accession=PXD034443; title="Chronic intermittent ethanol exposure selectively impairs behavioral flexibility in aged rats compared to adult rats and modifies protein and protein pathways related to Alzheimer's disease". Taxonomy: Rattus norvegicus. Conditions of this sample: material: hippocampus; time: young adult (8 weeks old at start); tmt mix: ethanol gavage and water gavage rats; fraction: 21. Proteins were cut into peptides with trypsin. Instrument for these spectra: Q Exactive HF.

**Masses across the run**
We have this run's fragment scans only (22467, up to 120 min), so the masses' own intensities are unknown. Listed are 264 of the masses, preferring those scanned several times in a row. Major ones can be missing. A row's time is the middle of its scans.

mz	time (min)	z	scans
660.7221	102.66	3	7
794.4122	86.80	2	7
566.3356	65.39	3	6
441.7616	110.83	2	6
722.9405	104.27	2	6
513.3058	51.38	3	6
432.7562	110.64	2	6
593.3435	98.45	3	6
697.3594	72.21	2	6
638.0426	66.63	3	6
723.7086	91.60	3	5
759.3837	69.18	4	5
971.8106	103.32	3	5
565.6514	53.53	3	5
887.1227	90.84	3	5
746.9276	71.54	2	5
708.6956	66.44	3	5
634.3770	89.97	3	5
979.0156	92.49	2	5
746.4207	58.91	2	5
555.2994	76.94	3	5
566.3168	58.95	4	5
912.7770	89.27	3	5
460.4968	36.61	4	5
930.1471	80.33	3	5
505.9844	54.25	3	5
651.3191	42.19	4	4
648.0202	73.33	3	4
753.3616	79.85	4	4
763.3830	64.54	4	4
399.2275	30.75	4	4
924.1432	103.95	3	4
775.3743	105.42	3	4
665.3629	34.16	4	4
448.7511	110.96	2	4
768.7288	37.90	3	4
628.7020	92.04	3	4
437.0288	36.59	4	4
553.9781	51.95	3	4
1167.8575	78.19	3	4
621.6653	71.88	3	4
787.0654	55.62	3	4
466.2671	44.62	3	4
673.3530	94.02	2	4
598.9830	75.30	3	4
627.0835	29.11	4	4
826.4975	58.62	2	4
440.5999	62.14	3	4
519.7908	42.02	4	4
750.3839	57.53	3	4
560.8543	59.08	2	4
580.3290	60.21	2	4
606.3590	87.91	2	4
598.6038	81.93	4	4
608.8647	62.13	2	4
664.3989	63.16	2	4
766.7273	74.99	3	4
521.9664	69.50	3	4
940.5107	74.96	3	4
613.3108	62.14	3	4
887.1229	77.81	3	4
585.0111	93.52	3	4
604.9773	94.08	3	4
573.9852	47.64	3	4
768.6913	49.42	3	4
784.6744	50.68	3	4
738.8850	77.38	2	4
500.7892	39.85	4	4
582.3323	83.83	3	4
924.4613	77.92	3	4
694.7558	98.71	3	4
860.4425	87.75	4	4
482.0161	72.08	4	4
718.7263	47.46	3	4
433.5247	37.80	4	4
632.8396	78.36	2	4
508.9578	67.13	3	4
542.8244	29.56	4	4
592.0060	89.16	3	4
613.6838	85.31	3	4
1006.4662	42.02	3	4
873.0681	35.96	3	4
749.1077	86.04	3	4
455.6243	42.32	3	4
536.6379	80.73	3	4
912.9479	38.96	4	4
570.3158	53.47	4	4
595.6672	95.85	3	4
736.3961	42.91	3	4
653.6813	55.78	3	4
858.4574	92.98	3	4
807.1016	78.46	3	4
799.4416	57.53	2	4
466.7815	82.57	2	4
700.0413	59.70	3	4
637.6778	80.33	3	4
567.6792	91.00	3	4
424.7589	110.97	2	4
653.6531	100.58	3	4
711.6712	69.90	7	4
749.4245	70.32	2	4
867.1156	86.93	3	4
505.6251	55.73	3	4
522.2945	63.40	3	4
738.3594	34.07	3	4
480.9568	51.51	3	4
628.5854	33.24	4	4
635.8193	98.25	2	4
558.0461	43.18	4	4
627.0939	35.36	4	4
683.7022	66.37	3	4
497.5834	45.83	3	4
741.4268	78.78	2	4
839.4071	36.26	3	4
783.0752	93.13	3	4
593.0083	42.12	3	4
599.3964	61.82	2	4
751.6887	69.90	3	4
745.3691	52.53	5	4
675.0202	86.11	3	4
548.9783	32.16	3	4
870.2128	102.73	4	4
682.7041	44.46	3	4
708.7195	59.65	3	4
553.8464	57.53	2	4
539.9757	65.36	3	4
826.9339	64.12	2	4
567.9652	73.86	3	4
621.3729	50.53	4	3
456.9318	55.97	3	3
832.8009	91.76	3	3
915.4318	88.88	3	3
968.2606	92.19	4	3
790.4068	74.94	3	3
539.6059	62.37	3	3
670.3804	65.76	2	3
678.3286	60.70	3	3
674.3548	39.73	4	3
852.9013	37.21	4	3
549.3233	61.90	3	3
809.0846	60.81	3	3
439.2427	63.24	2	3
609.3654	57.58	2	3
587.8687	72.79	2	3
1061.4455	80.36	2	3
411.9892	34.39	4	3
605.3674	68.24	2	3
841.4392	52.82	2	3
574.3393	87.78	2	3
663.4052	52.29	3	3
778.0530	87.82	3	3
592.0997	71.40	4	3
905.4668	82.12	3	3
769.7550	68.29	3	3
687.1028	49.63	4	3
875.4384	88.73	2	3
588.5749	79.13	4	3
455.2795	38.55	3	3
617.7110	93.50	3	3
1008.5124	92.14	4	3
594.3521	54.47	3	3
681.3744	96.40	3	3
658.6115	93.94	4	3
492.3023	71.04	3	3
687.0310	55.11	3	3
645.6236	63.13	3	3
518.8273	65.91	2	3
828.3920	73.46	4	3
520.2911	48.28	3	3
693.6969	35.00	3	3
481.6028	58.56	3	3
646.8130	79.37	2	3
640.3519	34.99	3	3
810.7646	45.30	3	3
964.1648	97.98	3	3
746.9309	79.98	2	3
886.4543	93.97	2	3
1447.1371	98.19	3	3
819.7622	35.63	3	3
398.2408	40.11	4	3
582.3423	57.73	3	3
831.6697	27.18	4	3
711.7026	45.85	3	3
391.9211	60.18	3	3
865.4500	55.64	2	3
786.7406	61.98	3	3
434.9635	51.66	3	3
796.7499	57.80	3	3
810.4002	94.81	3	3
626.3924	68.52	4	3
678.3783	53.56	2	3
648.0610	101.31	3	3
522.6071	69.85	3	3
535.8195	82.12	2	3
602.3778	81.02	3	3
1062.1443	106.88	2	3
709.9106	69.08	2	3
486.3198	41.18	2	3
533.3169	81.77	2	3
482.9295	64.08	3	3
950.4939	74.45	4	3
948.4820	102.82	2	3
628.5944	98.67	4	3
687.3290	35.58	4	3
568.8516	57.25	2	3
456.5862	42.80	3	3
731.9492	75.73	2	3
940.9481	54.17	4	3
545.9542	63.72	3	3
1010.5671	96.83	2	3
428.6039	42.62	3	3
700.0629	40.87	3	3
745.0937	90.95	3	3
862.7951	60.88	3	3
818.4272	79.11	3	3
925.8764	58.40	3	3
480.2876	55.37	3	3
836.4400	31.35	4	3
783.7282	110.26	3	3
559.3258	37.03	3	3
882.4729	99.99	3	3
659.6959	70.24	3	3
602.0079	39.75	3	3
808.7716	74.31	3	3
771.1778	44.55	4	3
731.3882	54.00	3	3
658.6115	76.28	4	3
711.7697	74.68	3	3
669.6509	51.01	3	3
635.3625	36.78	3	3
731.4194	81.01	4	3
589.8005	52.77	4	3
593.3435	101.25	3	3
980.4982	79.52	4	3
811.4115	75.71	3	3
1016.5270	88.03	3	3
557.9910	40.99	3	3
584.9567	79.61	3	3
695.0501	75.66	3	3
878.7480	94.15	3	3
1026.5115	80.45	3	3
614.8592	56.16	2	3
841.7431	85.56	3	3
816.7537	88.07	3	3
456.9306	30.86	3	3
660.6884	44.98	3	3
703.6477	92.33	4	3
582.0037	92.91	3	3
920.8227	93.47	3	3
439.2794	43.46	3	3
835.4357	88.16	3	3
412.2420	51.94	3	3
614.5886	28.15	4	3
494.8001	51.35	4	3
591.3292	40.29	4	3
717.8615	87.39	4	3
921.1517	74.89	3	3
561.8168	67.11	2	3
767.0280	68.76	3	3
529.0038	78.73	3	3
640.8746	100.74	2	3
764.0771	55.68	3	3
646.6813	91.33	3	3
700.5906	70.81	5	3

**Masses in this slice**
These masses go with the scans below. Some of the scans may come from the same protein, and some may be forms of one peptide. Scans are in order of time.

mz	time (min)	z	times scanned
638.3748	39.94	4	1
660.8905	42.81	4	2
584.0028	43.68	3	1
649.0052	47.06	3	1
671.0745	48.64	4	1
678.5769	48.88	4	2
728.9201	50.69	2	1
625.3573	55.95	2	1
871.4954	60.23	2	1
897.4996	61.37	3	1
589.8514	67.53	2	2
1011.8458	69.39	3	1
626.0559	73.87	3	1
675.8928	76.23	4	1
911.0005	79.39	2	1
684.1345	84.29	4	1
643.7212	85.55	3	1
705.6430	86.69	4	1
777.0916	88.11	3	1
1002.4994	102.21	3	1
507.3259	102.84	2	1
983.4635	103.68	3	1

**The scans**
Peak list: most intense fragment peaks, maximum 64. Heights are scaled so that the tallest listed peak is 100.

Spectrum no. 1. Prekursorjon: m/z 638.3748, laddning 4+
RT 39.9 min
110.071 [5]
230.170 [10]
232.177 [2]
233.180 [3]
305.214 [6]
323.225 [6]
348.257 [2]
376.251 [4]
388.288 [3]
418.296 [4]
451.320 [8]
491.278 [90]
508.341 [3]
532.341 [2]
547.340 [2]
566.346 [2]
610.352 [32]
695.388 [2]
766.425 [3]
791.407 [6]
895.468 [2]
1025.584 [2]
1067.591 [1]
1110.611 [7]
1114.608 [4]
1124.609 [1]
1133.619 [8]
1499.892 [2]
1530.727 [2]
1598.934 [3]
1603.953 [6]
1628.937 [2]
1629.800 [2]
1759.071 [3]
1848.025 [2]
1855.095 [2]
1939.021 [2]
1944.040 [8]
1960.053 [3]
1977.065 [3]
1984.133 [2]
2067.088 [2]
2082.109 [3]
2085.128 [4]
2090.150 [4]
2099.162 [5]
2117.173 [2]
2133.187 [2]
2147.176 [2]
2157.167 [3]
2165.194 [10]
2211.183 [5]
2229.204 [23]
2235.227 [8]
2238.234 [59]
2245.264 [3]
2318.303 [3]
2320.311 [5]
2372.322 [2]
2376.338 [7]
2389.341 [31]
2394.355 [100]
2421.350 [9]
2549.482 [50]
Fragment assignments: 451.320 y1 | 566.346 y2 | 695.388 y3 | 766.425 y4 | 895.468 y5 | 2133.187 y10 | 418.296 b1 | 547.340 b2 | 791.407 b4 | 305.214 tag ion
Suggested sequence: [+304.2071]-IEEDK[+304.2071]K[+304.2071]EAEDK[+304.2071] (confidence 0.90)
Protein: histone deacetylase (Hdac2, B1WBY8)

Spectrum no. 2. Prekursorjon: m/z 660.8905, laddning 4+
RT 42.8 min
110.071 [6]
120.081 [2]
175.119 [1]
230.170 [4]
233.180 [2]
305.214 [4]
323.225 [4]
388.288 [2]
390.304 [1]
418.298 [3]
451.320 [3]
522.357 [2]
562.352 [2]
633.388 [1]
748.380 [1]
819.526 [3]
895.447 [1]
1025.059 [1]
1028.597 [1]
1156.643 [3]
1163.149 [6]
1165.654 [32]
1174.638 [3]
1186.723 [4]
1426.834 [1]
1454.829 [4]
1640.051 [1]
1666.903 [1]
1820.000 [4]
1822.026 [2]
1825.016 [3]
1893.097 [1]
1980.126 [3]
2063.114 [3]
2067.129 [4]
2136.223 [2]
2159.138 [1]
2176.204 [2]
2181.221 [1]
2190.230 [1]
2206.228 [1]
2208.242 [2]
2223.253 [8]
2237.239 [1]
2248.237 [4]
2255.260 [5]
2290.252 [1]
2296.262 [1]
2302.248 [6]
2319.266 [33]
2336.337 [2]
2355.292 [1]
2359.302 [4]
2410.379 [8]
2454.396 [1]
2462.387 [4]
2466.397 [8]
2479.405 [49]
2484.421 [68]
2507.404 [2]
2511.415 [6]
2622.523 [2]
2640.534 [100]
Fragment assignments: 451.320 y1 | 522.357 y2 | 819.526 y5 | 1186.723 y8 | 1893.097 y11 | 1980.126 y12 | 2136.223 y14 | 2223.253 y15 | 418.298 b1 | 562.352 b3 | 1454.829 b8 | 1822.026 b11 | 2190.230 b15 | 2206.228 y15-NH3 | 390.304 a1 | 1426.834 a8 | 2640.534 precursor | 305.214 tag ion
Suggested sequence: [+304.2071]-ISGVSNC[+57.0215]K[+304.2071]PNRPSLAK[+304.2071] (confidence 0.90)
Protein: E3 ubiquitin-protein ligase HERC2 (Herc2, A0A0G2JUC9)

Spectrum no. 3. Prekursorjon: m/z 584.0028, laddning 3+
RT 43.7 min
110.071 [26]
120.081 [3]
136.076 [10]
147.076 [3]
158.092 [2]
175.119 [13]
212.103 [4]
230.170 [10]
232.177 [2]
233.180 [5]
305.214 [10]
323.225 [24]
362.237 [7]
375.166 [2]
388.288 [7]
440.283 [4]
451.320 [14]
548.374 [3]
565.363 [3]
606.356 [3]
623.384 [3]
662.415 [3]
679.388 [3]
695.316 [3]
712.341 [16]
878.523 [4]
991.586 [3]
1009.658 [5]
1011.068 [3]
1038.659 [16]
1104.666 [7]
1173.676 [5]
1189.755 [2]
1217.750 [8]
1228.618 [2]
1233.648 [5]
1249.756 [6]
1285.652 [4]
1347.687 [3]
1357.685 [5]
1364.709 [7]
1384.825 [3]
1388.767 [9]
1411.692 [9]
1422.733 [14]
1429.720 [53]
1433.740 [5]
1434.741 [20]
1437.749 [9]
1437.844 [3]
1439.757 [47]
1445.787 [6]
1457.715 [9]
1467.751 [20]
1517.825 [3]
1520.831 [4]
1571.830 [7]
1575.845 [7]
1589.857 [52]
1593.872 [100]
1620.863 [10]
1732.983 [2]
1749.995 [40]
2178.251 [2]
Fragment assignments: 175.119 y1 | 712.341 y5 | 1388.767 y8 | 362.237 b1 | 606.356 b3 | 1038.659 b4 | 1249.756 b6 | 158.092 y1-NH3 | 695.316 y5-NH3 | 1749.995 precursor | 120.081 Imm-F | 136.076 Imm-Y | 305.214 tag ion
Suggested sequence: [+304.2071]-GPFK[+304.2071]PNYYR (confidence 0.75); alternatively something unlisted (confidence 0.25)
Protein: S-adenosylhomocysteine hydrolase-like protein 1 (Ahcyl1, B5DFN2), if the peptide is right

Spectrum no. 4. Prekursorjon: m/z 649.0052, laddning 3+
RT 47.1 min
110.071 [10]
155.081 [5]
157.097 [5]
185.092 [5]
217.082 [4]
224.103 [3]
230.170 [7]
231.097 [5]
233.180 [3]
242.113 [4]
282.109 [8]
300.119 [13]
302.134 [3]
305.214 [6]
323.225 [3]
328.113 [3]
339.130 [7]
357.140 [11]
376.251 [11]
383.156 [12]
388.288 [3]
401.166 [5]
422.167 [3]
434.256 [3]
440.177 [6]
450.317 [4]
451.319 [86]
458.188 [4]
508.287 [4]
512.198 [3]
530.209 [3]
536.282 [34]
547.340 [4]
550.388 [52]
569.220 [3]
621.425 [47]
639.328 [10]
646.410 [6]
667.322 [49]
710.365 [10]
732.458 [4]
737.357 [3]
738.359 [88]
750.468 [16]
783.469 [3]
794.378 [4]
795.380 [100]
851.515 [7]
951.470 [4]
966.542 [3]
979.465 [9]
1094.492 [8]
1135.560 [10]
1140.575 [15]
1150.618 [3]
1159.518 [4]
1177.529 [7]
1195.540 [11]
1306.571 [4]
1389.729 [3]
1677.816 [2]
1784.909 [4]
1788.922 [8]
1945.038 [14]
Fragment assignments: 451.319 y1 | 550.388 y2 | 621.425 y3 | 750.468 y4 | 851.515 y5 | 966.542 y6 | 1150.618 y8 | 376.251 b1 | 536.282 b2 | 667.322 b3 | 738.359 b4 | 795.380 b5 | 979.465 b7 | 1094.492 b8 | 1195.540 b9 | 732.458 y4-H2O | 1177.529 b9-H2O | 1306.571 b10-H2O | 508.287 a2 | 639.328 a3 | 710.365 a4 | 951.470 a7 | 155.081 int GP | 157.097 int PS-CO | 185.092 int PS | 217.082 int DT | 224.103 int GPS-H2O | 231.097 int TE | 242.113 int GPS | 282.109 int PSD-H2O | 300.119 int PSD | 302.134 int TEA | 357.140 int GPSD | 401.166 int PSDT | 530.209 int PSDTE | 305.214 tag ion
Suggested sequence: [+304.2071]-AC[+57.0215]MAGPSDTEAVK[+304.2071] (confidence 0.99)
Protein: Kinectin 1 (Ktn1, A0A8I6A4W2)

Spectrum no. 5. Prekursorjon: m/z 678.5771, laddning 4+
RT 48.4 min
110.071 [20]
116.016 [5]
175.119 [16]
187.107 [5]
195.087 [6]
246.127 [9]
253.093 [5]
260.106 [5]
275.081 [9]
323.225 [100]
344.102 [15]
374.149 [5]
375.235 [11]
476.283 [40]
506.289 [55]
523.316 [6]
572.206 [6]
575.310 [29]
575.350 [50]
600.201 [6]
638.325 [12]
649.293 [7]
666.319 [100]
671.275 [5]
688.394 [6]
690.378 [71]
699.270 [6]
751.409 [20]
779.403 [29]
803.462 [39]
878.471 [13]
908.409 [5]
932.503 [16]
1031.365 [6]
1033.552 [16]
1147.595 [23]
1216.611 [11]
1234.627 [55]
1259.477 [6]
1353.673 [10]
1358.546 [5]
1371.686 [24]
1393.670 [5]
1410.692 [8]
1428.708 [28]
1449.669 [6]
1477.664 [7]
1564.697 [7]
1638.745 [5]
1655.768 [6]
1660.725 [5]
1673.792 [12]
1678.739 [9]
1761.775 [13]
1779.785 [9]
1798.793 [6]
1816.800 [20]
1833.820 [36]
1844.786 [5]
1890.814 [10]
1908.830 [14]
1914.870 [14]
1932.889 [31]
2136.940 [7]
Fragment assignments: 175.119 y1 | 375.235 y3 | 476.283 y4 | 575.350 y5 | 690.378 y6 | 803.462 y7 | 932.503 y8 | 1033.552 y9 | 1147.595 y10 | 1234.627 y11 | 1371.686 y12 | 1428.708 y13 | 1673.792 y15 | 1833.820 y16 | 1932.889 y17 | 506.289 b2 | 666.319 b3 | 779.403 b4 | 878.471 b5 | 1477.664 b10 | 1564.697 b11 | 1678.739 b12 | 1779.785 b13 | 1908.830 b14 | 2136.940 b16 | 1216.611 y11-H2O | 1353.673 y12-H2O | 1410.692 y13-H2O | 1655.768 y15-H2O | 1816.800 y16-NH3 | 908.409 y16-H2O²⁺ | 1914.870 y17-H2O | 649.293 b3-NH3 | 1660.725 b12-H2O | 1761.775 b13-H2O | 1890.814 b14-H2O | 638.325 a3 | 751.409 a4 | 1449.669 a10 | 195.087 int GH | 260.106 int VC[+57.0215] | 275.081 int C[+57.0215]N | 374.149 int VC[+57.0215]N | 110.071 Imm-H
Suggested sequence: [+304.2071]-NSC[+57.0215]IVC[+57.0215]NMGHSNTEIDVTSLR (confidence 0.99)
Protein: S-adenosylhomocysteine hydrolase-like protein 1 (Ahcyl1, B5DFN2)

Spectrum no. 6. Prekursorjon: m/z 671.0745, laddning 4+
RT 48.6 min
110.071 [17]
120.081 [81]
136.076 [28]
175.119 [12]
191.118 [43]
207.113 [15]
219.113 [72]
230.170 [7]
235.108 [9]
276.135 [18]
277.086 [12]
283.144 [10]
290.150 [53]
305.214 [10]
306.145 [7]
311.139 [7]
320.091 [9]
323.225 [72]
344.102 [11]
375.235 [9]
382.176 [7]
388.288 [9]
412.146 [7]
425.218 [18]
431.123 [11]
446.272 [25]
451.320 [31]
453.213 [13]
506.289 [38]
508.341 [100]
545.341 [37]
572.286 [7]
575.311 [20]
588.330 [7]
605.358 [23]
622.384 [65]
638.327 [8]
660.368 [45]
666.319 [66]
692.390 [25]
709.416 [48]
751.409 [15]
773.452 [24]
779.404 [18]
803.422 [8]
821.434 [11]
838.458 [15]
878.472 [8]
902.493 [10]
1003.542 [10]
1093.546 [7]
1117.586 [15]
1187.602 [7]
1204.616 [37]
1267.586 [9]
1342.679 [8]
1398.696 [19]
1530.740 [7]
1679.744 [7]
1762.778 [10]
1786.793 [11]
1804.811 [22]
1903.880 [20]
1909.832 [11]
Fragment assignments: 175.119 y1 | 375.235 y3 | 446.272 y4 | 545.341 y5 | 660.368 y6 | 773.452 y7 | 902.493 y8 | 1003.542 y9 | 1117.586 y10 | 1204.616 y11 | 1398.696 y13 | 506.289 b2 | 666.319 b3 | 779.404 b4 | 878.472 b5 | 1786.793 y16-NH3 | 1762.778 b13-NH3 | 638.327 a3 | 751.409 a4 | 110.071 Imm-H | 305.214 tag ion
Suggested sequence: [+304.2071]-NSC[+57.0215]IVC[+57.0215]NMGHSNTEIDVASLR (confidence 0.99)
Protein: a variant or close relative of S-adenosylhomocysteine hydrolase-like protein 1 (Ahcyl1, B5DFN2)

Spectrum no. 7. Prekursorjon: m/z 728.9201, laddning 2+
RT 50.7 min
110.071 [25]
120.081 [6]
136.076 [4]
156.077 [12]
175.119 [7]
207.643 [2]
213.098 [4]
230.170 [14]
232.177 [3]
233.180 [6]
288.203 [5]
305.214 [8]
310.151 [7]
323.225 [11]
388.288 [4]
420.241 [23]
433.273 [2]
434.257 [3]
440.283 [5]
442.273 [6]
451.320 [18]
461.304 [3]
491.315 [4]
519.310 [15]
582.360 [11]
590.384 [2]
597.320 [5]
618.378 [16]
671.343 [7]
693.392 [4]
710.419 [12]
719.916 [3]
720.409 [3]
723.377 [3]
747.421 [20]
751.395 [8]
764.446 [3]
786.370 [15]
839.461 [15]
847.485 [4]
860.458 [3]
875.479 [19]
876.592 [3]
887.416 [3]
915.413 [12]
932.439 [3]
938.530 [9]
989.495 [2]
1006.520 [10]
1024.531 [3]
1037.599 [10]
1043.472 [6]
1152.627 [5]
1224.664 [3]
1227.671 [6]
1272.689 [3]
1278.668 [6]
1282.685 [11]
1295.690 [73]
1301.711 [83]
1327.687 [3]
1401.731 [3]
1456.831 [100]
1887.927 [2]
Fragment assignments: 451.320 y1 | 582.360 y2 | 710.419 y3 | 839.461 y4 | 938.530 y5 | 1037.599 y6 | 420.241 b1 | 519.310 b2 | 618.378 b3 | 747.421 b4 | 875.479 b5 | 1006.520 b6 | 693.392 y3-NH3 | 989.495 b6-NH3 | 491.315 a2 | 590.384 a3 | 847.485 a5 | 719.916 precursor-H2O²⁺ | 720.409 precursor-NH3²⁺ | 1456.831 precursor | 305.214 tag ion
Suggested sequence: [+304.2071]-DVVEQMK[+304.2071] (confidence 0.99)
Protein: Kinectin 1 (Ktn1, A0A8I6A4W2)

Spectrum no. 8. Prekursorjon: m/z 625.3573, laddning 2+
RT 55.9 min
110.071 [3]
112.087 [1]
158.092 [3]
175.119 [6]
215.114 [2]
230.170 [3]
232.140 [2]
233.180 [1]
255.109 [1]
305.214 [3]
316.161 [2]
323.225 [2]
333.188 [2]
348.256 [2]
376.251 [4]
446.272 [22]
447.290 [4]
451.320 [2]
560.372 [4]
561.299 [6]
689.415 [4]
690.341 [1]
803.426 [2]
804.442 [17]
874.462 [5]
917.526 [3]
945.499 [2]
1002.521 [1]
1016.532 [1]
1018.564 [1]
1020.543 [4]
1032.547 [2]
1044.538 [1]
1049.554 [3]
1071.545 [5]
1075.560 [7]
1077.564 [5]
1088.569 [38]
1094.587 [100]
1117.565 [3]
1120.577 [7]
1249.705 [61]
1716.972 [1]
Fragment assignments: 175.119 y1 | 232.140 y2 | 333.188 y3 | 446.272 y4 | 561.299 y5 | 690.341 y6 | 803.426 y7 | 874.462 y8 | 376.251 b1 | 447.290 b2 | 560.372 b3 | 689.415 b4 | 804.442 b5 | 917.526 b6 | 1018.564 b7 | 158.092 y1-NH3 | 215.114 y2-NH3 | 316.161 y3-NH3 | 348.256 a1 | 1249.705 precursor | 112.087 Imm-R-NH3 | 305.214 tag ion
Suggested sequence: [+304.2071]-AALEDLTGR (confidence 0.99)
Protein: Kinectin 1 (Ktn1, A0A8I6A4W2)

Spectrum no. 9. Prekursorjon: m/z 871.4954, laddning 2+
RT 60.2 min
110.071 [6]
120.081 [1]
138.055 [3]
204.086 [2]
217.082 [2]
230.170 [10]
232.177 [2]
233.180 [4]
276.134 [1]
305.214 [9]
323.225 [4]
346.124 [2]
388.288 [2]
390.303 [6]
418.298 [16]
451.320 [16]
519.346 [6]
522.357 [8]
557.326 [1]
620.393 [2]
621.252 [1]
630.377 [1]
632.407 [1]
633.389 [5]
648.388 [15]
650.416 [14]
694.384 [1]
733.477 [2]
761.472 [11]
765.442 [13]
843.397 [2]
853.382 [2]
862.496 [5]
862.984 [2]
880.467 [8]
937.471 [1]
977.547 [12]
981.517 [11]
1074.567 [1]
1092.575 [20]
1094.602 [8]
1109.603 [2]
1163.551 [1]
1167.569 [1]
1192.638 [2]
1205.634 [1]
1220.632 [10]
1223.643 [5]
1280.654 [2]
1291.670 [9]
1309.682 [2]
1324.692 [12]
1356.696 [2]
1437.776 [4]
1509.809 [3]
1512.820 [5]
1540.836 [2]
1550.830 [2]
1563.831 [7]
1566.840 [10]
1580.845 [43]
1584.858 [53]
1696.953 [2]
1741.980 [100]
Fragment assignments: 451.320 y1 | 522.357 y2 | 650.416 y3 | 765.442 y4 | 880.467 y5 | 981.517 y6 | 1094.602 y7 | 1223.643 y8 | 1324.692 y9 | 418.298 b1 | 519.346 b2 | 648.388 b3 | 761.472 b4 | 977.547 b6 | 1092.575 b7 | 1220.632 b8 | 1291.670 b9 | 632.407 y3-H2O | 633.389 y3-NH3 | 1205.634 y8-H2O | 630.377 b3-H2O | 1074.567 b7-H2O | 390.303 a1 | 620.393 a3 | 733.477 a4 | 1192.638 a8 | 862.496 precursor-H2O²⁺ | 862.984 precursor-NH3²⁺ | 1741.980 precursor | 217.082 int TD | 305.214 tag ion
Suggested sequence: [+304.2071]-LTELTDDQAK[+304.2071] (confidence 0.99)
Protein: S-adenosylhomocysteine hydrolase-like protein 1 (Ahcyl1, B5DFN2)

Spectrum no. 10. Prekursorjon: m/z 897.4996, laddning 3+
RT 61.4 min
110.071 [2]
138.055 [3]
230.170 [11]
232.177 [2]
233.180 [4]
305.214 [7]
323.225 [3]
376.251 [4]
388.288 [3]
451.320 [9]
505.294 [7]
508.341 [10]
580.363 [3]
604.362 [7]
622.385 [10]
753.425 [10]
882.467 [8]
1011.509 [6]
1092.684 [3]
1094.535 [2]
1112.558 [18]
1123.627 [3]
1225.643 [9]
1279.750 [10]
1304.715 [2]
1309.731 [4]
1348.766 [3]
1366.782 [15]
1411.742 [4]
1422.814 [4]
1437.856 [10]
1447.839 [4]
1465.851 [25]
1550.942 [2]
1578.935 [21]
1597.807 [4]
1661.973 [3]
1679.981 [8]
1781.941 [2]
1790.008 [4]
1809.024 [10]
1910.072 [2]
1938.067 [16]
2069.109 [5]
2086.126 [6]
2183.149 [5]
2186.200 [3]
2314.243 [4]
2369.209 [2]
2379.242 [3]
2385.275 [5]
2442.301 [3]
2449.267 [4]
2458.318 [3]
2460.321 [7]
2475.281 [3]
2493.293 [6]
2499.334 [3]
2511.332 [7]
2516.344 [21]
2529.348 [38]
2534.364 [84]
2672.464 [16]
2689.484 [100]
Fragment assignments: 451.320 y1 | 508.341 y2 | 622.385 y3 | 753.425 y4 | 882.467 y5 | 1011.509 y6 | 1112.558 y7 | 1225.643 y8 | 1411.742 y10 | 1597.807 y12 | 2186.200 y15 | 376.251 b1 | 505.294 b2 | 604.362 b3 | 1279.750 b7 | 1366.782 b8 | 1465.851 b9 | 1578.935 b10 | 1679.981 b11 | 1809.024 b12 | 1938.067 b13 | 2069.109 b14 | 2183.149 b15 | 1348.766 b8-H2O | 1447.839 b9-H2O | 1661.973 b11-H2O | 1437.856 a9 | 1550.942 a10 | 1910.072 a13 | 305.214 tag ion
Suggested sequence: [+304.2071]-AEVGK[+304.2071]GESVITEEMNGK[+304.2071] (confidence 0.99)
Protein: Erythrocyte membrane protein band 4.1-like 2 (Epb41l2, A0A0G2K162)

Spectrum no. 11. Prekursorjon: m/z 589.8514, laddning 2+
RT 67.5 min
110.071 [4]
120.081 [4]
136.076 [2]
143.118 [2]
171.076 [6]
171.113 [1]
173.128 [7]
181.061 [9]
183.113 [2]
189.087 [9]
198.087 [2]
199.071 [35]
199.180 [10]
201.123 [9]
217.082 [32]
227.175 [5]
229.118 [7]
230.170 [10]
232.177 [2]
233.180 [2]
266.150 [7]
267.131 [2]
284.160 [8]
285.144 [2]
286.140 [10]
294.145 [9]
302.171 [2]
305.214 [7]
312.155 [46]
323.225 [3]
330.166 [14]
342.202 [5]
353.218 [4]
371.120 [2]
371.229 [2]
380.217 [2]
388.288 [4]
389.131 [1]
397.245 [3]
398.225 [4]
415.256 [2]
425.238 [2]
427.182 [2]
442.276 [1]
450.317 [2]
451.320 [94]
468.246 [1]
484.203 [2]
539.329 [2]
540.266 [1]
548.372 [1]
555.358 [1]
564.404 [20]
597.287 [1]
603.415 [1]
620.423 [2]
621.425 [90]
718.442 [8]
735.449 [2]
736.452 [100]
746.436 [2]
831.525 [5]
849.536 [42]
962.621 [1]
Fragment assignments: 451.320 y1 | 564.404 y2 | 621.425 y3 | 736.452 y4 | 849.536 y5 | 962.621 y6 | 217.082 b2 | 330.166 b3 | 603.415 y3-H2O | 718.442 y4-H2O | 831.525 y5-H2O | 199.071 b2-H2O | 312.155 b3-H2O | 425.238 b4-H2O | 540.266 b5-H2O | 597.287 b6-H2O | 189.087 a2 | 302.171 a3 | 143.118 int GL-CO | 171.113 int GL | 173.128 int SI-CO | 183.113 int SI-H2O | 199.180 int IL-CO | 201.123 int SI | 227.175 int IL | 229.118 int LD | 286.140 int LDG | 342.202 int ILD | 305.214 tag ion
Suggested sequence: ESILDGLK[+304.2071] (confidence 0.60); alternatively ESLIDGIK[+304.2071] (confidence 0.35)
Protein: S-adenosylhomocysteine hydrolase-like protein 1 (Ahcyl1, B5DFN2) (or a close relative)

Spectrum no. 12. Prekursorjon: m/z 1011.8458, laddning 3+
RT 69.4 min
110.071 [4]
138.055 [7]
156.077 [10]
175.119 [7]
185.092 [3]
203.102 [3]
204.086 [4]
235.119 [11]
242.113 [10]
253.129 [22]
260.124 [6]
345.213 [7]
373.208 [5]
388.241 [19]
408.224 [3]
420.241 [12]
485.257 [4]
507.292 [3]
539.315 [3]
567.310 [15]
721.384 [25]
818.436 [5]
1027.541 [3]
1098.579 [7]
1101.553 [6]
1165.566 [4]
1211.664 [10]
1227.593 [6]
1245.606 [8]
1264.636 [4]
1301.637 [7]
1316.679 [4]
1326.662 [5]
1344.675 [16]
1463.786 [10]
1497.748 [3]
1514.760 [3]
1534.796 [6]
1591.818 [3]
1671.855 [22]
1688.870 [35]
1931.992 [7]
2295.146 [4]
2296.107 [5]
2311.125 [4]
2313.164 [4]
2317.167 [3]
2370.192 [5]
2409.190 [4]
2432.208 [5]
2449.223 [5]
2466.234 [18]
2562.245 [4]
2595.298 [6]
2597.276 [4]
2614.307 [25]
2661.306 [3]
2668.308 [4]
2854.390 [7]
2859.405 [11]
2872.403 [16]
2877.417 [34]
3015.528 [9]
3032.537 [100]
Fragment assignments: 175.119 y1 | 388.241 y3 | 1534.796 y14 | 1591.818 y15 | 1688.870 y16 | 1931.992 y19 | 2466.234 y25 | 420.241 b1 | 567.310 b2 | 721.384 b4 | 818.436 b5 | 1101.553 b8 | 1245.606 b10 | 1344.675 b11 | 485.257 y4-H2O | 1165.566 y10-NH3 | 1264.636 y11-NH3 | 1671.855 y16-NH3 | 2295.146 y23-NH3 | 2449.223 y25-NH3 | 2595.298 y26-H2O | 1227.593 b10-H2O | 1326.662 b11-H2O | 539.315 a2 | 1316.679 a11 | 3032.537 precursor | 408.224 int PGPGV | 507.292 int PGPGVV
Suggested sequence: [+304.2071]-DFPGPPGEGSVPGPGVVSYTTVQDGRR via the M+1 peak (confidence 0.90)
Protein: Erythrocyte membrane protein band 4.1-like 2 (Epb41l2, A0A0G2K162)

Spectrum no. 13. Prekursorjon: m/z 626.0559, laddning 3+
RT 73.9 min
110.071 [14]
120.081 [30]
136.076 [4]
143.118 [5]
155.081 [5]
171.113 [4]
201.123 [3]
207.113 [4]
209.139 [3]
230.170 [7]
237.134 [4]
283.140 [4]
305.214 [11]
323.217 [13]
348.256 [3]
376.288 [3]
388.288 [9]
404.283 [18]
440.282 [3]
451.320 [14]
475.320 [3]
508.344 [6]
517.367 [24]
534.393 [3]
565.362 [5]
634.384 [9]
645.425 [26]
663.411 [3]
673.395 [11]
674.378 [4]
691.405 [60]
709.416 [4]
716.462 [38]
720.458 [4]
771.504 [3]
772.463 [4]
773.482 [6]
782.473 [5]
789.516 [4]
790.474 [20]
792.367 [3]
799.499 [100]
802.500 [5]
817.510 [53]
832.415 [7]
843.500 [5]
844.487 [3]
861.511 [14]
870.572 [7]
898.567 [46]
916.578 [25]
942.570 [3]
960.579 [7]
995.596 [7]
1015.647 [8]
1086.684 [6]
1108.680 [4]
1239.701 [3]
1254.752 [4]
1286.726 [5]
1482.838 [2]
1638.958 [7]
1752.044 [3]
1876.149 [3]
Fragment assignments: 451.320 y1 | 508.344 y2 | 565.362 y3 | 634.384 y4 | 691.405 y5 | 790.474 y6 | 861.511 y7 | 960.579 y8 | 404.283 b1 | 517.367 b2 | 645.425 b3 | 716.462 b4 | 817.510 b5 | 916.578 b6 | 1015.647 b7 | 1086.684 b8 | 673.395 y5-H2O | 674.378 y5-NH3 | 772.463 y6-H2O | 843.500 y7-H2O | 844.487 y7-NH3 | 942.570 y8-H2O | 799.499 b5-H2O | 898.567 b6-H2O | 376.288 a1 | 789.516 a5 | 1876.149 precursor | 143.118 int VA-CO | 171.113 int VA | 201.123 int TV | 283.140 int VGS[-18.0106]G | 305.214 tag ion
Suggested sequence: [+304.2071]-VLQATVVAVGS[-18.0106]GGK[+304.2071] (confidence 0.90)
Protein: 10 kDa heat shock protein, mitochondrial (Hspe1, P26772)

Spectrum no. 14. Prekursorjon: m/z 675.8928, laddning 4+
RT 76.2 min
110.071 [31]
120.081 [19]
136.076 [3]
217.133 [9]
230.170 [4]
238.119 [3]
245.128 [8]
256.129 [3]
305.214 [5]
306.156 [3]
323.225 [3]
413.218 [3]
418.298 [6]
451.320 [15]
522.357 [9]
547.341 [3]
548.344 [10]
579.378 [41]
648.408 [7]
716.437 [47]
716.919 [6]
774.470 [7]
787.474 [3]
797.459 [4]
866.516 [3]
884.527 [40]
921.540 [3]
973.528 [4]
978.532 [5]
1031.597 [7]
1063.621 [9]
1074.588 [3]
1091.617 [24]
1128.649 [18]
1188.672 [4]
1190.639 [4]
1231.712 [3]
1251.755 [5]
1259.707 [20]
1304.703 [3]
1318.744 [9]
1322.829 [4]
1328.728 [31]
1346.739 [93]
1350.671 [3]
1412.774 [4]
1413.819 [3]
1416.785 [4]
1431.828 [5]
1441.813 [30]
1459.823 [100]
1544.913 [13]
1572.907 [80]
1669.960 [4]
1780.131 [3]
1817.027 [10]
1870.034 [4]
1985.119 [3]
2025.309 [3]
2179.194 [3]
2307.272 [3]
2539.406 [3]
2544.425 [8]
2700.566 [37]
Fragment assignments: 451.320 y1 | 522.357 y2 | 579.378 y3 | 716.437 y4 | 787.474 y5 | 884.527 y6 | 1031.597 y7 | 1128.649 y8 | 548.344 b2 | 978.532 b6 | 1091.617 b7 | 1188.672 b8 | 1259.707 b9 | 1346.739 b10 | 1459.823 b11 | 1572.907 b12 | 1669.960 b13 | 1817.027 b14 | 1985.119 b16 | 2179.194 b18 | 1074.588 b7-NH3 | 1328.728 b10-H2O | 1441.813 b11-H2O | 1063.621 a7 | 1231.712 a9 | 1318.744 a10 | 1431.828 a11 | 1544.913 a12 | 217.133 int PF-CO | 238.119 int PAS-H2O | 245.128 int PF | 256.129 int PAS | 306.156 int PAH | 413.218 int PFPA | 110.071 Imm-H | 120.081 Imm-F | 305.214 tag ion
Suggested sequence: [+304.2071]-SRPEGFLPASLLPFPAHGAK[+304.2071] (confidence 0.99)
Protein: SH3 domain-containing kinase-binding protein 1 (Sh3kbp1, Q925Q9)

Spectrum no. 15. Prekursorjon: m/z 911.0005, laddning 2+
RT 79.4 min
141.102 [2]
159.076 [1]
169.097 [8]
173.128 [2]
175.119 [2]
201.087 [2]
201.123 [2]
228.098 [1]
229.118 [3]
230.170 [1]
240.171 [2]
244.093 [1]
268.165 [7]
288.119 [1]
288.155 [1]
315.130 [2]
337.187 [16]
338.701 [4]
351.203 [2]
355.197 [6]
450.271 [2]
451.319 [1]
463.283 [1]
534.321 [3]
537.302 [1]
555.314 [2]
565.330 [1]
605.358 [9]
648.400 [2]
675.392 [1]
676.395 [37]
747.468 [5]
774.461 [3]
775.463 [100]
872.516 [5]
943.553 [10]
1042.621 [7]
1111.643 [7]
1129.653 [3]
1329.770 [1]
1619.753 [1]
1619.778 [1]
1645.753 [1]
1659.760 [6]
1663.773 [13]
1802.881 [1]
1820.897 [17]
Fragment assignments: 463.283 b2 | 534.321 b3 | 605.358 b4 | 676.395 b5 | 775.463 b6 | 872.516 b7 | 943.553 b8 | 1042.621 b9 | 1129.653 b10 | 1329.770 b12 | 229.118 y2-H2O | 1111.643 b10-H2O | 648.400 a5 | 747.468 a6 | 141.102 int PA-CO | 159.076 int SA | 169.097 int PA | 173.128 int SI-CO | 201.087 int AE | 201.123 int SI | 268.165 int AVP | 288.119 int SAE | 288.155 int SIS | 355.197 int PAVS | 555.314 int PAVSIS
Suggested sequence: [+304.2071]-GTAAAVPAVSISSSAEV (confidence 0.99)
Protein: Dedicator of cytokinesis 10 (Dock10, A0A8I6ADN8)

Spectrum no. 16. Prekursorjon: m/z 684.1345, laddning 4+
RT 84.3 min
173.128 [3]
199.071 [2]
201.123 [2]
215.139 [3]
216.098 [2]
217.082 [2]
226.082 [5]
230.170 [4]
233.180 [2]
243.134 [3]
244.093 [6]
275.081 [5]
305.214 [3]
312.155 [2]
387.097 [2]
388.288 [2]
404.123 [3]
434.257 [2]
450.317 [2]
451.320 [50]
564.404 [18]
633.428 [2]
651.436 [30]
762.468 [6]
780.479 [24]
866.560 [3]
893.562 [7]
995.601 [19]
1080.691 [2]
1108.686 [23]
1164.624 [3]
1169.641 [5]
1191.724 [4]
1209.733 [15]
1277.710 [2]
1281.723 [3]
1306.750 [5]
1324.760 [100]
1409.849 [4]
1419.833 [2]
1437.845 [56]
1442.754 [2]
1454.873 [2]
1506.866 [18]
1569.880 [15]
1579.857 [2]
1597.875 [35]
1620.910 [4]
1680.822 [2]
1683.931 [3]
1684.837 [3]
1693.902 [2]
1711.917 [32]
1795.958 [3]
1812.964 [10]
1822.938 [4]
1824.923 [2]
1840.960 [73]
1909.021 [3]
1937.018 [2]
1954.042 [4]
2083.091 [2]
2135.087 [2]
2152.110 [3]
Fragment assignments: 451.320 y1 | 564.404 y2 | 651.436 y3 | 780.479 y4 | 893.562 y5 | 434.257 b1 | 866.560 b2 | 995.601 b3 | 1108.686 b4 | 1209.733 b5 | 1324.760 b6 | 1437.845 b7 | 1597.875 b8 | 1711.917 b9 | 1840.960 b10 | 1954.042 b11 | 2083.091 b12 | 633.428 y3-H2O | 762.468 y4-H2O | 1191.724 b5-H2O | 1306.750 b6-H2O | 1419.833 b7-H2O | 1579.857 b8-H2O | 1693.902 b9-H2O | 1822.938 b10-H2O | 1937.018 b11-NH3 | 2152.110 b13-H2O | 1080.691 a4 | 1409.849 a7 | 1569.880 a8 | 1683.931 a9 | 1812.964 a10 | 173.128 int SL-CO | 199.071 int TD-H2O | 201.123 int SL | 215.139 int IT | 216.098 int NE-CO | 217.082 int TD | 226.082 int NE-H2O | 243.134 int EI | 244.093 int NE | 275.081 int C[+57.0215]N | 404.123 int C[+57.0215]NE | 305.214 tag ion
Suggested sequence: [+304.2071]-EK[+304.2071]EITDLC[+57.0215]NELESLK[+304.2071] (confidence 0.99)
Protein: Kinectin 1 (Ktn1, A0A8I6A4W2)

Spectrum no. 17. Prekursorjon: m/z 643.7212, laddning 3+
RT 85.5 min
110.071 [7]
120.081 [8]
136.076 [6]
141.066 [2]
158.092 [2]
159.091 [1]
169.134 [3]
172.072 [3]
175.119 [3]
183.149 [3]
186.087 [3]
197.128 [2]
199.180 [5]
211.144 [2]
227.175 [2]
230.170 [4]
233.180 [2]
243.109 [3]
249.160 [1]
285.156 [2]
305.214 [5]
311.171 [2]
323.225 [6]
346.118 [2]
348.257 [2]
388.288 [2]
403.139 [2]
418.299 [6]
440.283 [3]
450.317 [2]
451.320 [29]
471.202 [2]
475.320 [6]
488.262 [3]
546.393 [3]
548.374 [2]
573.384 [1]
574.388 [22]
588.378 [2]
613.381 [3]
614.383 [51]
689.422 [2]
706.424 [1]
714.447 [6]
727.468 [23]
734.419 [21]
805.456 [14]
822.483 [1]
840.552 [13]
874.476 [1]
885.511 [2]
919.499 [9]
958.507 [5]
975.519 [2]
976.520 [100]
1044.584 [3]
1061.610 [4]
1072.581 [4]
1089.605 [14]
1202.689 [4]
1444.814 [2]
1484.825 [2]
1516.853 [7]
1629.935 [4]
Fragment assignments: 451.320 y1 | 614.383 y2 | 727.468 y3 | 840.552 y4 | 418.299 b1 | 475.320 b2 | 574.388 b3 | 734.419 b4 | 805.456 b5 | 919.499 b6 | 976.520 b7 | 1089.605 b8 | 1202.689 b9 | 958.507 b7-H2O | 1072.581 b8-NH3 | 546.393 a3 | 706.424 a4 | 1061.610 a8 | 158.092 int AN-CO | 172.072 int NG | 186.087 int AN | 199.180 int LL-CO | 227.175 int LL | 243.109 int ANG | 285.156 int NGL | 346.118 int C[+57.0215]AN | 403.139 int C[+57.0215]ANG | 136.076 Imm-Y | 305.214 tag ion
Suggested sequence: [+304.2071]-LGVC[+57.0215]ANGLLIYK[+304.2071] (confidence 0.99)
Protein: Erythrocyte membrane protein band 4.1-like 2 (Epb41l2, A0A0G2K162)

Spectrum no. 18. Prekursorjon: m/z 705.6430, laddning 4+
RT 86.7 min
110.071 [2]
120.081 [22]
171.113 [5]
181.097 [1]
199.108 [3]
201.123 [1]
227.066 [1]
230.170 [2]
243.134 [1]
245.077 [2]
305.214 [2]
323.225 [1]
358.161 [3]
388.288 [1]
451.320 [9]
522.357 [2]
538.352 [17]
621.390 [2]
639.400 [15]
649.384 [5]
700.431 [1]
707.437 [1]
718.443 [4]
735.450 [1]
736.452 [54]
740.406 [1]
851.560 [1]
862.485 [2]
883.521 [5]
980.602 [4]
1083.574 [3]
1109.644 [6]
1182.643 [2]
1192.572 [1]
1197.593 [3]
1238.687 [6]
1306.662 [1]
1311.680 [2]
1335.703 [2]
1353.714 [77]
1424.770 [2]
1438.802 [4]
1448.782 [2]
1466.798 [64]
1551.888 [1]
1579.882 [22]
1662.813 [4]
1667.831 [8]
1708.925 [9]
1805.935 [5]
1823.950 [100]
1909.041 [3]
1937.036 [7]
Fragment assignments: 451.320 y1 | 538.352 y2 | 639.400 y3 | 736.452 y4 | 883.521 y5 | 851.560 b2 | 980.602 b3 | 1109.644 b4 | 1238.687 b5 | 1353.714 b6 | 1466.798 b7 | 1579.882 b8 | 1708.925 b9 | 1823.950 b10 | 1937.036 b11 | 621.390 y3-H2O | 718.443 y4-H2O | 1335.703 b6-H2O | 1448.782 b7-H2O | 1805.935 b10-H2O | 1438.802 a7 | 1551.888 a8 | 1909.041 a11 | 171.113 int PT-CO | 181.097 int PT-H2O | 199.108 int PT | 227.066 int ED-H2O | 243.134 int IE | 245.077 int ED | 358.161 int EDI | 120.081 Imm-F | 305.214 tag ion
Suggested sequence: [+304.2071]-K[+304.2071]NEEEDIIEDLFPTSK[+304.2071] (confidence 0.99)
Protein: X-ray repair cross complementing 5 (Xrcc5, A0ABK0LB79)

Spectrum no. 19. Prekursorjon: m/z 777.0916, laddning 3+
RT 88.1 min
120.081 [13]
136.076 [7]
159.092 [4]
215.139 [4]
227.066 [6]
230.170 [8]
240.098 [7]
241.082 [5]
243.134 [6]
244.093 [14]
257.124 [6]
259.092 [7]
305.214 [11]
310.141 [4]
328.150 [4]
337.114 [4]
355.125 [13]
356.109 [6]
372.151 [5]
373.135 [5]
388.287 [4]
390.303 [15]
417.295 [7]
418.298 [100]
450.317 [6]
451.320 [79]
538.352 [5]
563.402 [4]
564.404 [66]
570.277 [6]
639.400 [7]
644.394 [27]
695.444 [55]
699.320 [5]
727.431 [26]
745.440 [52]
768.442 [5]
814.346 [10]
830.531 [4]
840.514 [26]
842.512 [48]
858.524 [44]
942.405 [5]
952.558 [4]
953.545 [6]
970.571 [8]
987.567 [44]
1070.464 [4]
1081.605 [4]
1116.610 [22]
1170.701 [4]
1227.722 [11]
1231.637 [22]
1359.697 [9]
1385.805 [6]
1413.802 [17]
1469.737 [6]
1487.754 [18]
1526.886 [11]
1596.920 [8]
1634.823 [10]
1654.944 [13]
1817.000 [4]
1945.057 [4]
Fragment assignments: 451.320 y1 | 564.404 y2 | 695.444 y3 | 842.512 y4 | 970.571 y5 | 418.298 b1 | 644.394 b3 | 745.440 b4 | 858.524 b5 | 987.567 b6 | 1116.610 b7 | 1231.637 b8 | 1359.697 b9 | 1487.754 b10 | 1634.823 b11 | 953.545 y5-NH3 | 1081.605 y6-NH3 | 727.431 b4-H2O | 840.514 b5-H2O | 1469.737 b10-H2O | 390.303 a1 | 830.531 a5 | 215.139 int TL | 241.082 int EE-H2O | 243.134 int LE | 244.093 int DQ | 257.124 int QQ | 259.092 int EE | 310.141 int PET-H2O | 328.150 int PET | 355.125 int EDQ-H2O | 372.151 int DQQ | 373.135 int EDQ | 570.277 int PETLE | 699.320 int PETLEE | 120.081 Imm-F | 305.214 tag ion
Suggested sequence: [+304.2071]-IPETLEEDQQFMLK[+304.2071] (confidence 0.99)
Protein: SEC63 homolog, protein translocation regulator (Sec63, A0A8I5ZYJ9)

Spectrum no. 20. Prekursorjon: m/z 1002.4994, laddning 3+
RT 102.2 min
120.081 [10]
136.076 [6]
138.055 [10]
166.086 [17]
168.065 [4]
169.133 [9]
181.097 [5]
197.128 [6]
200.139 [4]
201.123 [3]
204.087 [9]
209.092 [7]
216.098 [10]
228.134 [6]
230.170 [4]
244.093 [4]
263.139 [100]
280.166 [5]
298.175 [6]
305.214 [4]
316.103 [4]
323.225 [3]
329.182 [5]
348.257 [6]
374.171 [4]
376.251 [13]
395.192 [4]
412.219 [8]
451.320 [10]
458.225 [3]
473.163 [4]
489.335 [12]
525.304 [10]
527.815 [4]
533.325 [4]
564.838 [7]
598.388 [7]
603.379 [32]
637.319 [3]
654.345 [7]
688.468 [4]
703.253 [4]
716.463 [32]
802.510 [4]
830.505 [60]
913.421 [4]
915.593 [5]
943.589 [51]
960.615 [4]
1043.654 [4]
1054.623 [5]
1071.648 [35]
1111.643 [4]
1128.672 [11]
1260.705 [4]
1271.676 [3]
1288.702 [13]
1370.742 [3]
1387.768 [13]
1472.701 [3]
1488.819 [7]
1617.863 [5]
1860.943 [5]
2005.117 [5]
Fragment assignments: 166.086 y1 | 263.139 y2 | 376.251 b1 | 489.335 b2 | 603.379 b3 | 716.463 b4 | 830.505 b5 | 943.589 b6 | 1071.648 b7 | 1128.672 b8 | 1288.702 b9 | 1387.768 b10 | 1488.819 b11 | 1617.863 b12 | 1860.943 b14 | 374.171 y3-H2O | 1054.623 b7-NH3 | 1111.643 b8-NH3 | 1271.676 b9-NH3 | 1370.742 b10-NH3 | 348.257 a1 | 688.468 a4 | 802.510 a5 | 915.593 a6 | 1043.654 a7 | 1260.705 a9 | 169.133 int PV-CO | 197.128 int PV | 200.139 int LN-CO | 201.123 int VT | 216.098 int TN | 228.134 int LN | 244.093 int EN | 280.166 int PVT-H2O | 298.175 int PVT | 329.182 int TNI | 412.219 int PVTN | 458.225 int TNIE | 473.163 int NEND | 525.304 int PVTNI | 654.345 int PVTNIE | 120.081 Imm-F | 305.214 tag ion
Suggested sequence: [+304.2071]-ALNLNLQGC[+57.0215]VTENENDPVTNIEPF (confidence 0.99)
Protein: Dedicator of cytokinesis 10 (Dock10, A0A8I6ADN8)

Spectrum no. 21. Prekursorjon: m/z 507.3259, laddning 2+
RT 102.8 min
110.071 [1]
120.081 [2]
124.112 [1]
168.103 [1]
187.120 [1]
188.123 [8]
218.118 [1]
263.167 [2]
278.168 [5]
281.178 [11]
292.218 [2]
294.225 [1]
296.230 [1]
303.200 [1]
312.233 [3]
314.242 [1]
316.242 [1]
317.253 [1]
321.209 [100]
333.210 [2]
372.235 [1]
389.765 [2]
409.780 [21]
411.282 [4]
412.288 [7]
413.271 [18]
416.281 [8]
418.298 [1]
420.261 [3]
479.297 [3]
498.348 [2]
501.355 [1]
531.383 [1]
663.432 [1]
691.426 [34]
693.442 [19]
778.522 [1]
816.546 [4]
Fragment assignments: nothing assigned
Suggested sequence: not identified

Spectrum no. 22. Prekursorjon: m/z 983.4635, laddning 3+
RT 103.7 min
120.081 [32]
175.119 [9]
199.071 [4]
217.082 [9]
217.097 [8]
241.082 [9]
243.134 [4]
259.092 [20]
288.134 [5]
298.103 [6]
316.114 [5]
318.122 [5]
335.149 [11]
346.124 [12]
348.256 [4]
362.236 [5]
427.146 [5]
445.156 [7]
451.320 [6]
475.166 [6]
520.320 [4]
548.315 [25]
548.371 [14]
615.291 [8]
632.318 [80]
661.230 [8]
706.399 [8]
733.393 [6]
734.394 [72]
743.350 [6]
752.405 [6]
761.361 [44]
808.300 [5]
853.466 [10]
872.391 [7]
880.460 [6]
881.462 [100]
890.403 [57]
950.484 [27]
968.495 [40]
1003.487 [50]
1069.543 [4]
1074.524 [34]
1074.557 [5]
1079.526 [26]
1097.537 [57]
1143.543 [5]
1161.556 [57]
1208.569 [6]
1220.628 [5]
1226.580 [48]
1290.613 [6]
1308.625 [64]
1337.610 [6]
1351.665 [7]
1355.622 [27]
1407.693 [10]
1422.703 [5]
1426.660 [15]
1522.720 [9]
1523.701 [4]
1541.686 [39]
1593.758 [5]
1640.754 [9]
Fragment assignments: 175.119 y1 | 335.149 y2 | 632.318 y5 | 761.361 y6 | 890.403 y7 | 1003.487 y8 | 1074.524 y9 | 1161.556 y10 | 1308.625 y11 | 1407.693 y12 | 1522.720 y13 | 1593.758 y14 | 362.236 b1 | 548.315 b2 | 734.394 b3 | 881.462 b4 | 968.495 b5 | 1097.537 b6 | 1226.580 b7 | 1355.622 b8 | 1426.660 b9 | 1541.686 b10 | 1640.754 b11 | 318.122 y2-NH3 | 615.291 y5-NH3 | 743.350 y6-H2O | 872.391 y7-H2O | 1143.543 y10-H2O | 1290.613 y11-H2O | 950.484 b5-H2O | 1079.526 b6-H2O | 1208.569 b7-H2O | 1337.610 b8-H2O | 520.320 a2 | 706.399 a3 | 853.466 a4 | 1069.543 a6 | 199.071 int SE-H2O | 217.082 int SE | 241.082 int EE-H2O | 243.134 int LE | 259.092 int EE | 298.103 int EAD-H2O | 316.114 int EAD | 346.124 int SEE | 445.156 int EEAD | 475.166 int SEEE | 120.081 Imm-F
Suggested sequence: [+304.2071]-GWWFSEEEADVFSALEEPTVC[+57.0215]R (confidence 0.99)
Protein: Esterase OVCA2 (Ovca2, A6HGP6)

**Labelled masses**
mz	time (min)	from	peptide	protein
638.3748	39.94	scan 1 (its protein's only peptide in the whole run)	[+304.2071]-IEEDK[+304.2071]K[+304.2071]EAEDK[+304.2071]	Hdac2 (rests on one peptide)
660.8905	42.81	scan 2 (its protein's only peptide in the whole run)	[+304.2071]-ISGVSNC[+57.0215]K[+304.2071]PNRPSLAK[+304.2071]	Herc2 (rests on one peptide)
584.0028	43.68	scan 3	[+304.2071]-GPFK[+304.2071]PNYYR (uncertain)	Ahcyl1, if the peptide is right
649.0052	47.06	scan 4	[+304.2071]-AC[+57.0215]MAGPSDTEAVK[+304.2071]	Ktn1
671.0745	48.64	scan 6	[+304.2071]-NSC[+57.0215]IVC[+57.0215]NMGHSNTEIDVASLR	a variant or close relative of Ahcyl1
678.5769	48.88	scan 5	[+304.2071]-NSC[+57.0215]IVC[+57.0215]NMGHSNTEIDVTSLR	Ahcyl1
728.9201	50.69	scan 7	[+304.2071]-DVVEQMK[+304.2071]	Ktn1
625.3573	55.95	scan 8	[+304.2071]-AALEDLTGR	Ktn1
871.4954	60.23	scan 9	[+304.2071]-LTELTDDQAK[+304.2071]	Ahcyl1
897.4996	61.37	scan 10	[+304.2071]-AEVGK[+304.2071]GESVITEEMNGK[+304.2071]	Epb41l2
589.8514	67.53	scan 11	ESILDGLK[+304.2071] (I or L uncertain)	Ahcyl1 (or a close relative)
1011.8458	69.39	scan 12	[+304.2071]-DFPGPPGEGSVPGPGVVSYTTVQDGRR via the M+1 peak	Epb41l2
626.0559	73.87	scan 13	[+304.2071]-VLQATVVAVGS[-18.0106]GGK[+304.2071]	Hspe1
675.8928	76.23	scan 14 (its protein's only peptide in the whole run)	[+304.2071]-SRPEGFLPASLLPFPAHGAK[+304.2071]	Sh3kbp1 (rests on one peptide)
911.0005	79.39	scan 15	[+304.2071]-GTAAAVPAVSISSSAEV	Dock10
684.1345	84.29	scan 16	[+304.2071]-EK[+304.2071]EITDLC[+57.0215]NELESLK[+304.2071]	Ktn1
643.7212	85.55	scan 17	[+304.2071]-LGVC[+57.0215]ANGLLIYK[+304.2071]	Epb41l2
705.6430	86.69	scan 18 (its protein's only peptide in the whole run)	[+304.2071]-K[+304.2071]NEEEDIIEDLFPTSK[+304.2071]	Xrcc5 (rests on one peptide)
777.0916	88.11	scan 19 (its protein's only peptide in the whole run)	[+304.2071]-IPETLEEDQQFMLK[+304.2071]	Sec63 (rests on one peptide)
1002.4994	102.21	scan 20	[+304.2071]-ALNLNLQGC[+57.0215]VTENENDPVTNIEPF	Dock10
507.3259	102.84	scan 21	unknown	-
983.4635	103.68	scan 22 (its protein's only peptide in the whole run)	[+304.2071]-GWWFSEEEADVFSALEEPTVC[+57.0215]R	Ovca2 (rests on one peptide)

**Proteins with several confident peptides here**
- Scans 4, 7, 8 and 16: 4 peptides of Kinectin 1 (Ktn1, A0A8I6A4W2). These scans cover residues 730-736, 883-891, 979-993 and 1078-1090 of its 1325 residues.
- Scans 5, 6, 9 and 11: 4 peptides of S-adenosylhomocysteine hydrolase-like protein 1 (Ahcyl1, B5DFN2) or of its close relatives. Scan 3 may belong here too.
- Scans 10, 12 and 17: 3 peptides of Erythrocyte membrane protein band 4.1-like 2 (Epb41l2, A0A0G2K162). These scans cover residues 416-427, 561-587 and 740-756 of its 1048 residues.
- Scans 15 and 20: 2 peptides of Dedicator of cytokinesis 10 (Dock10, A0A8I6ADN8). These scans cover residues 412-435 and 2184-2200 of its 2200 residues.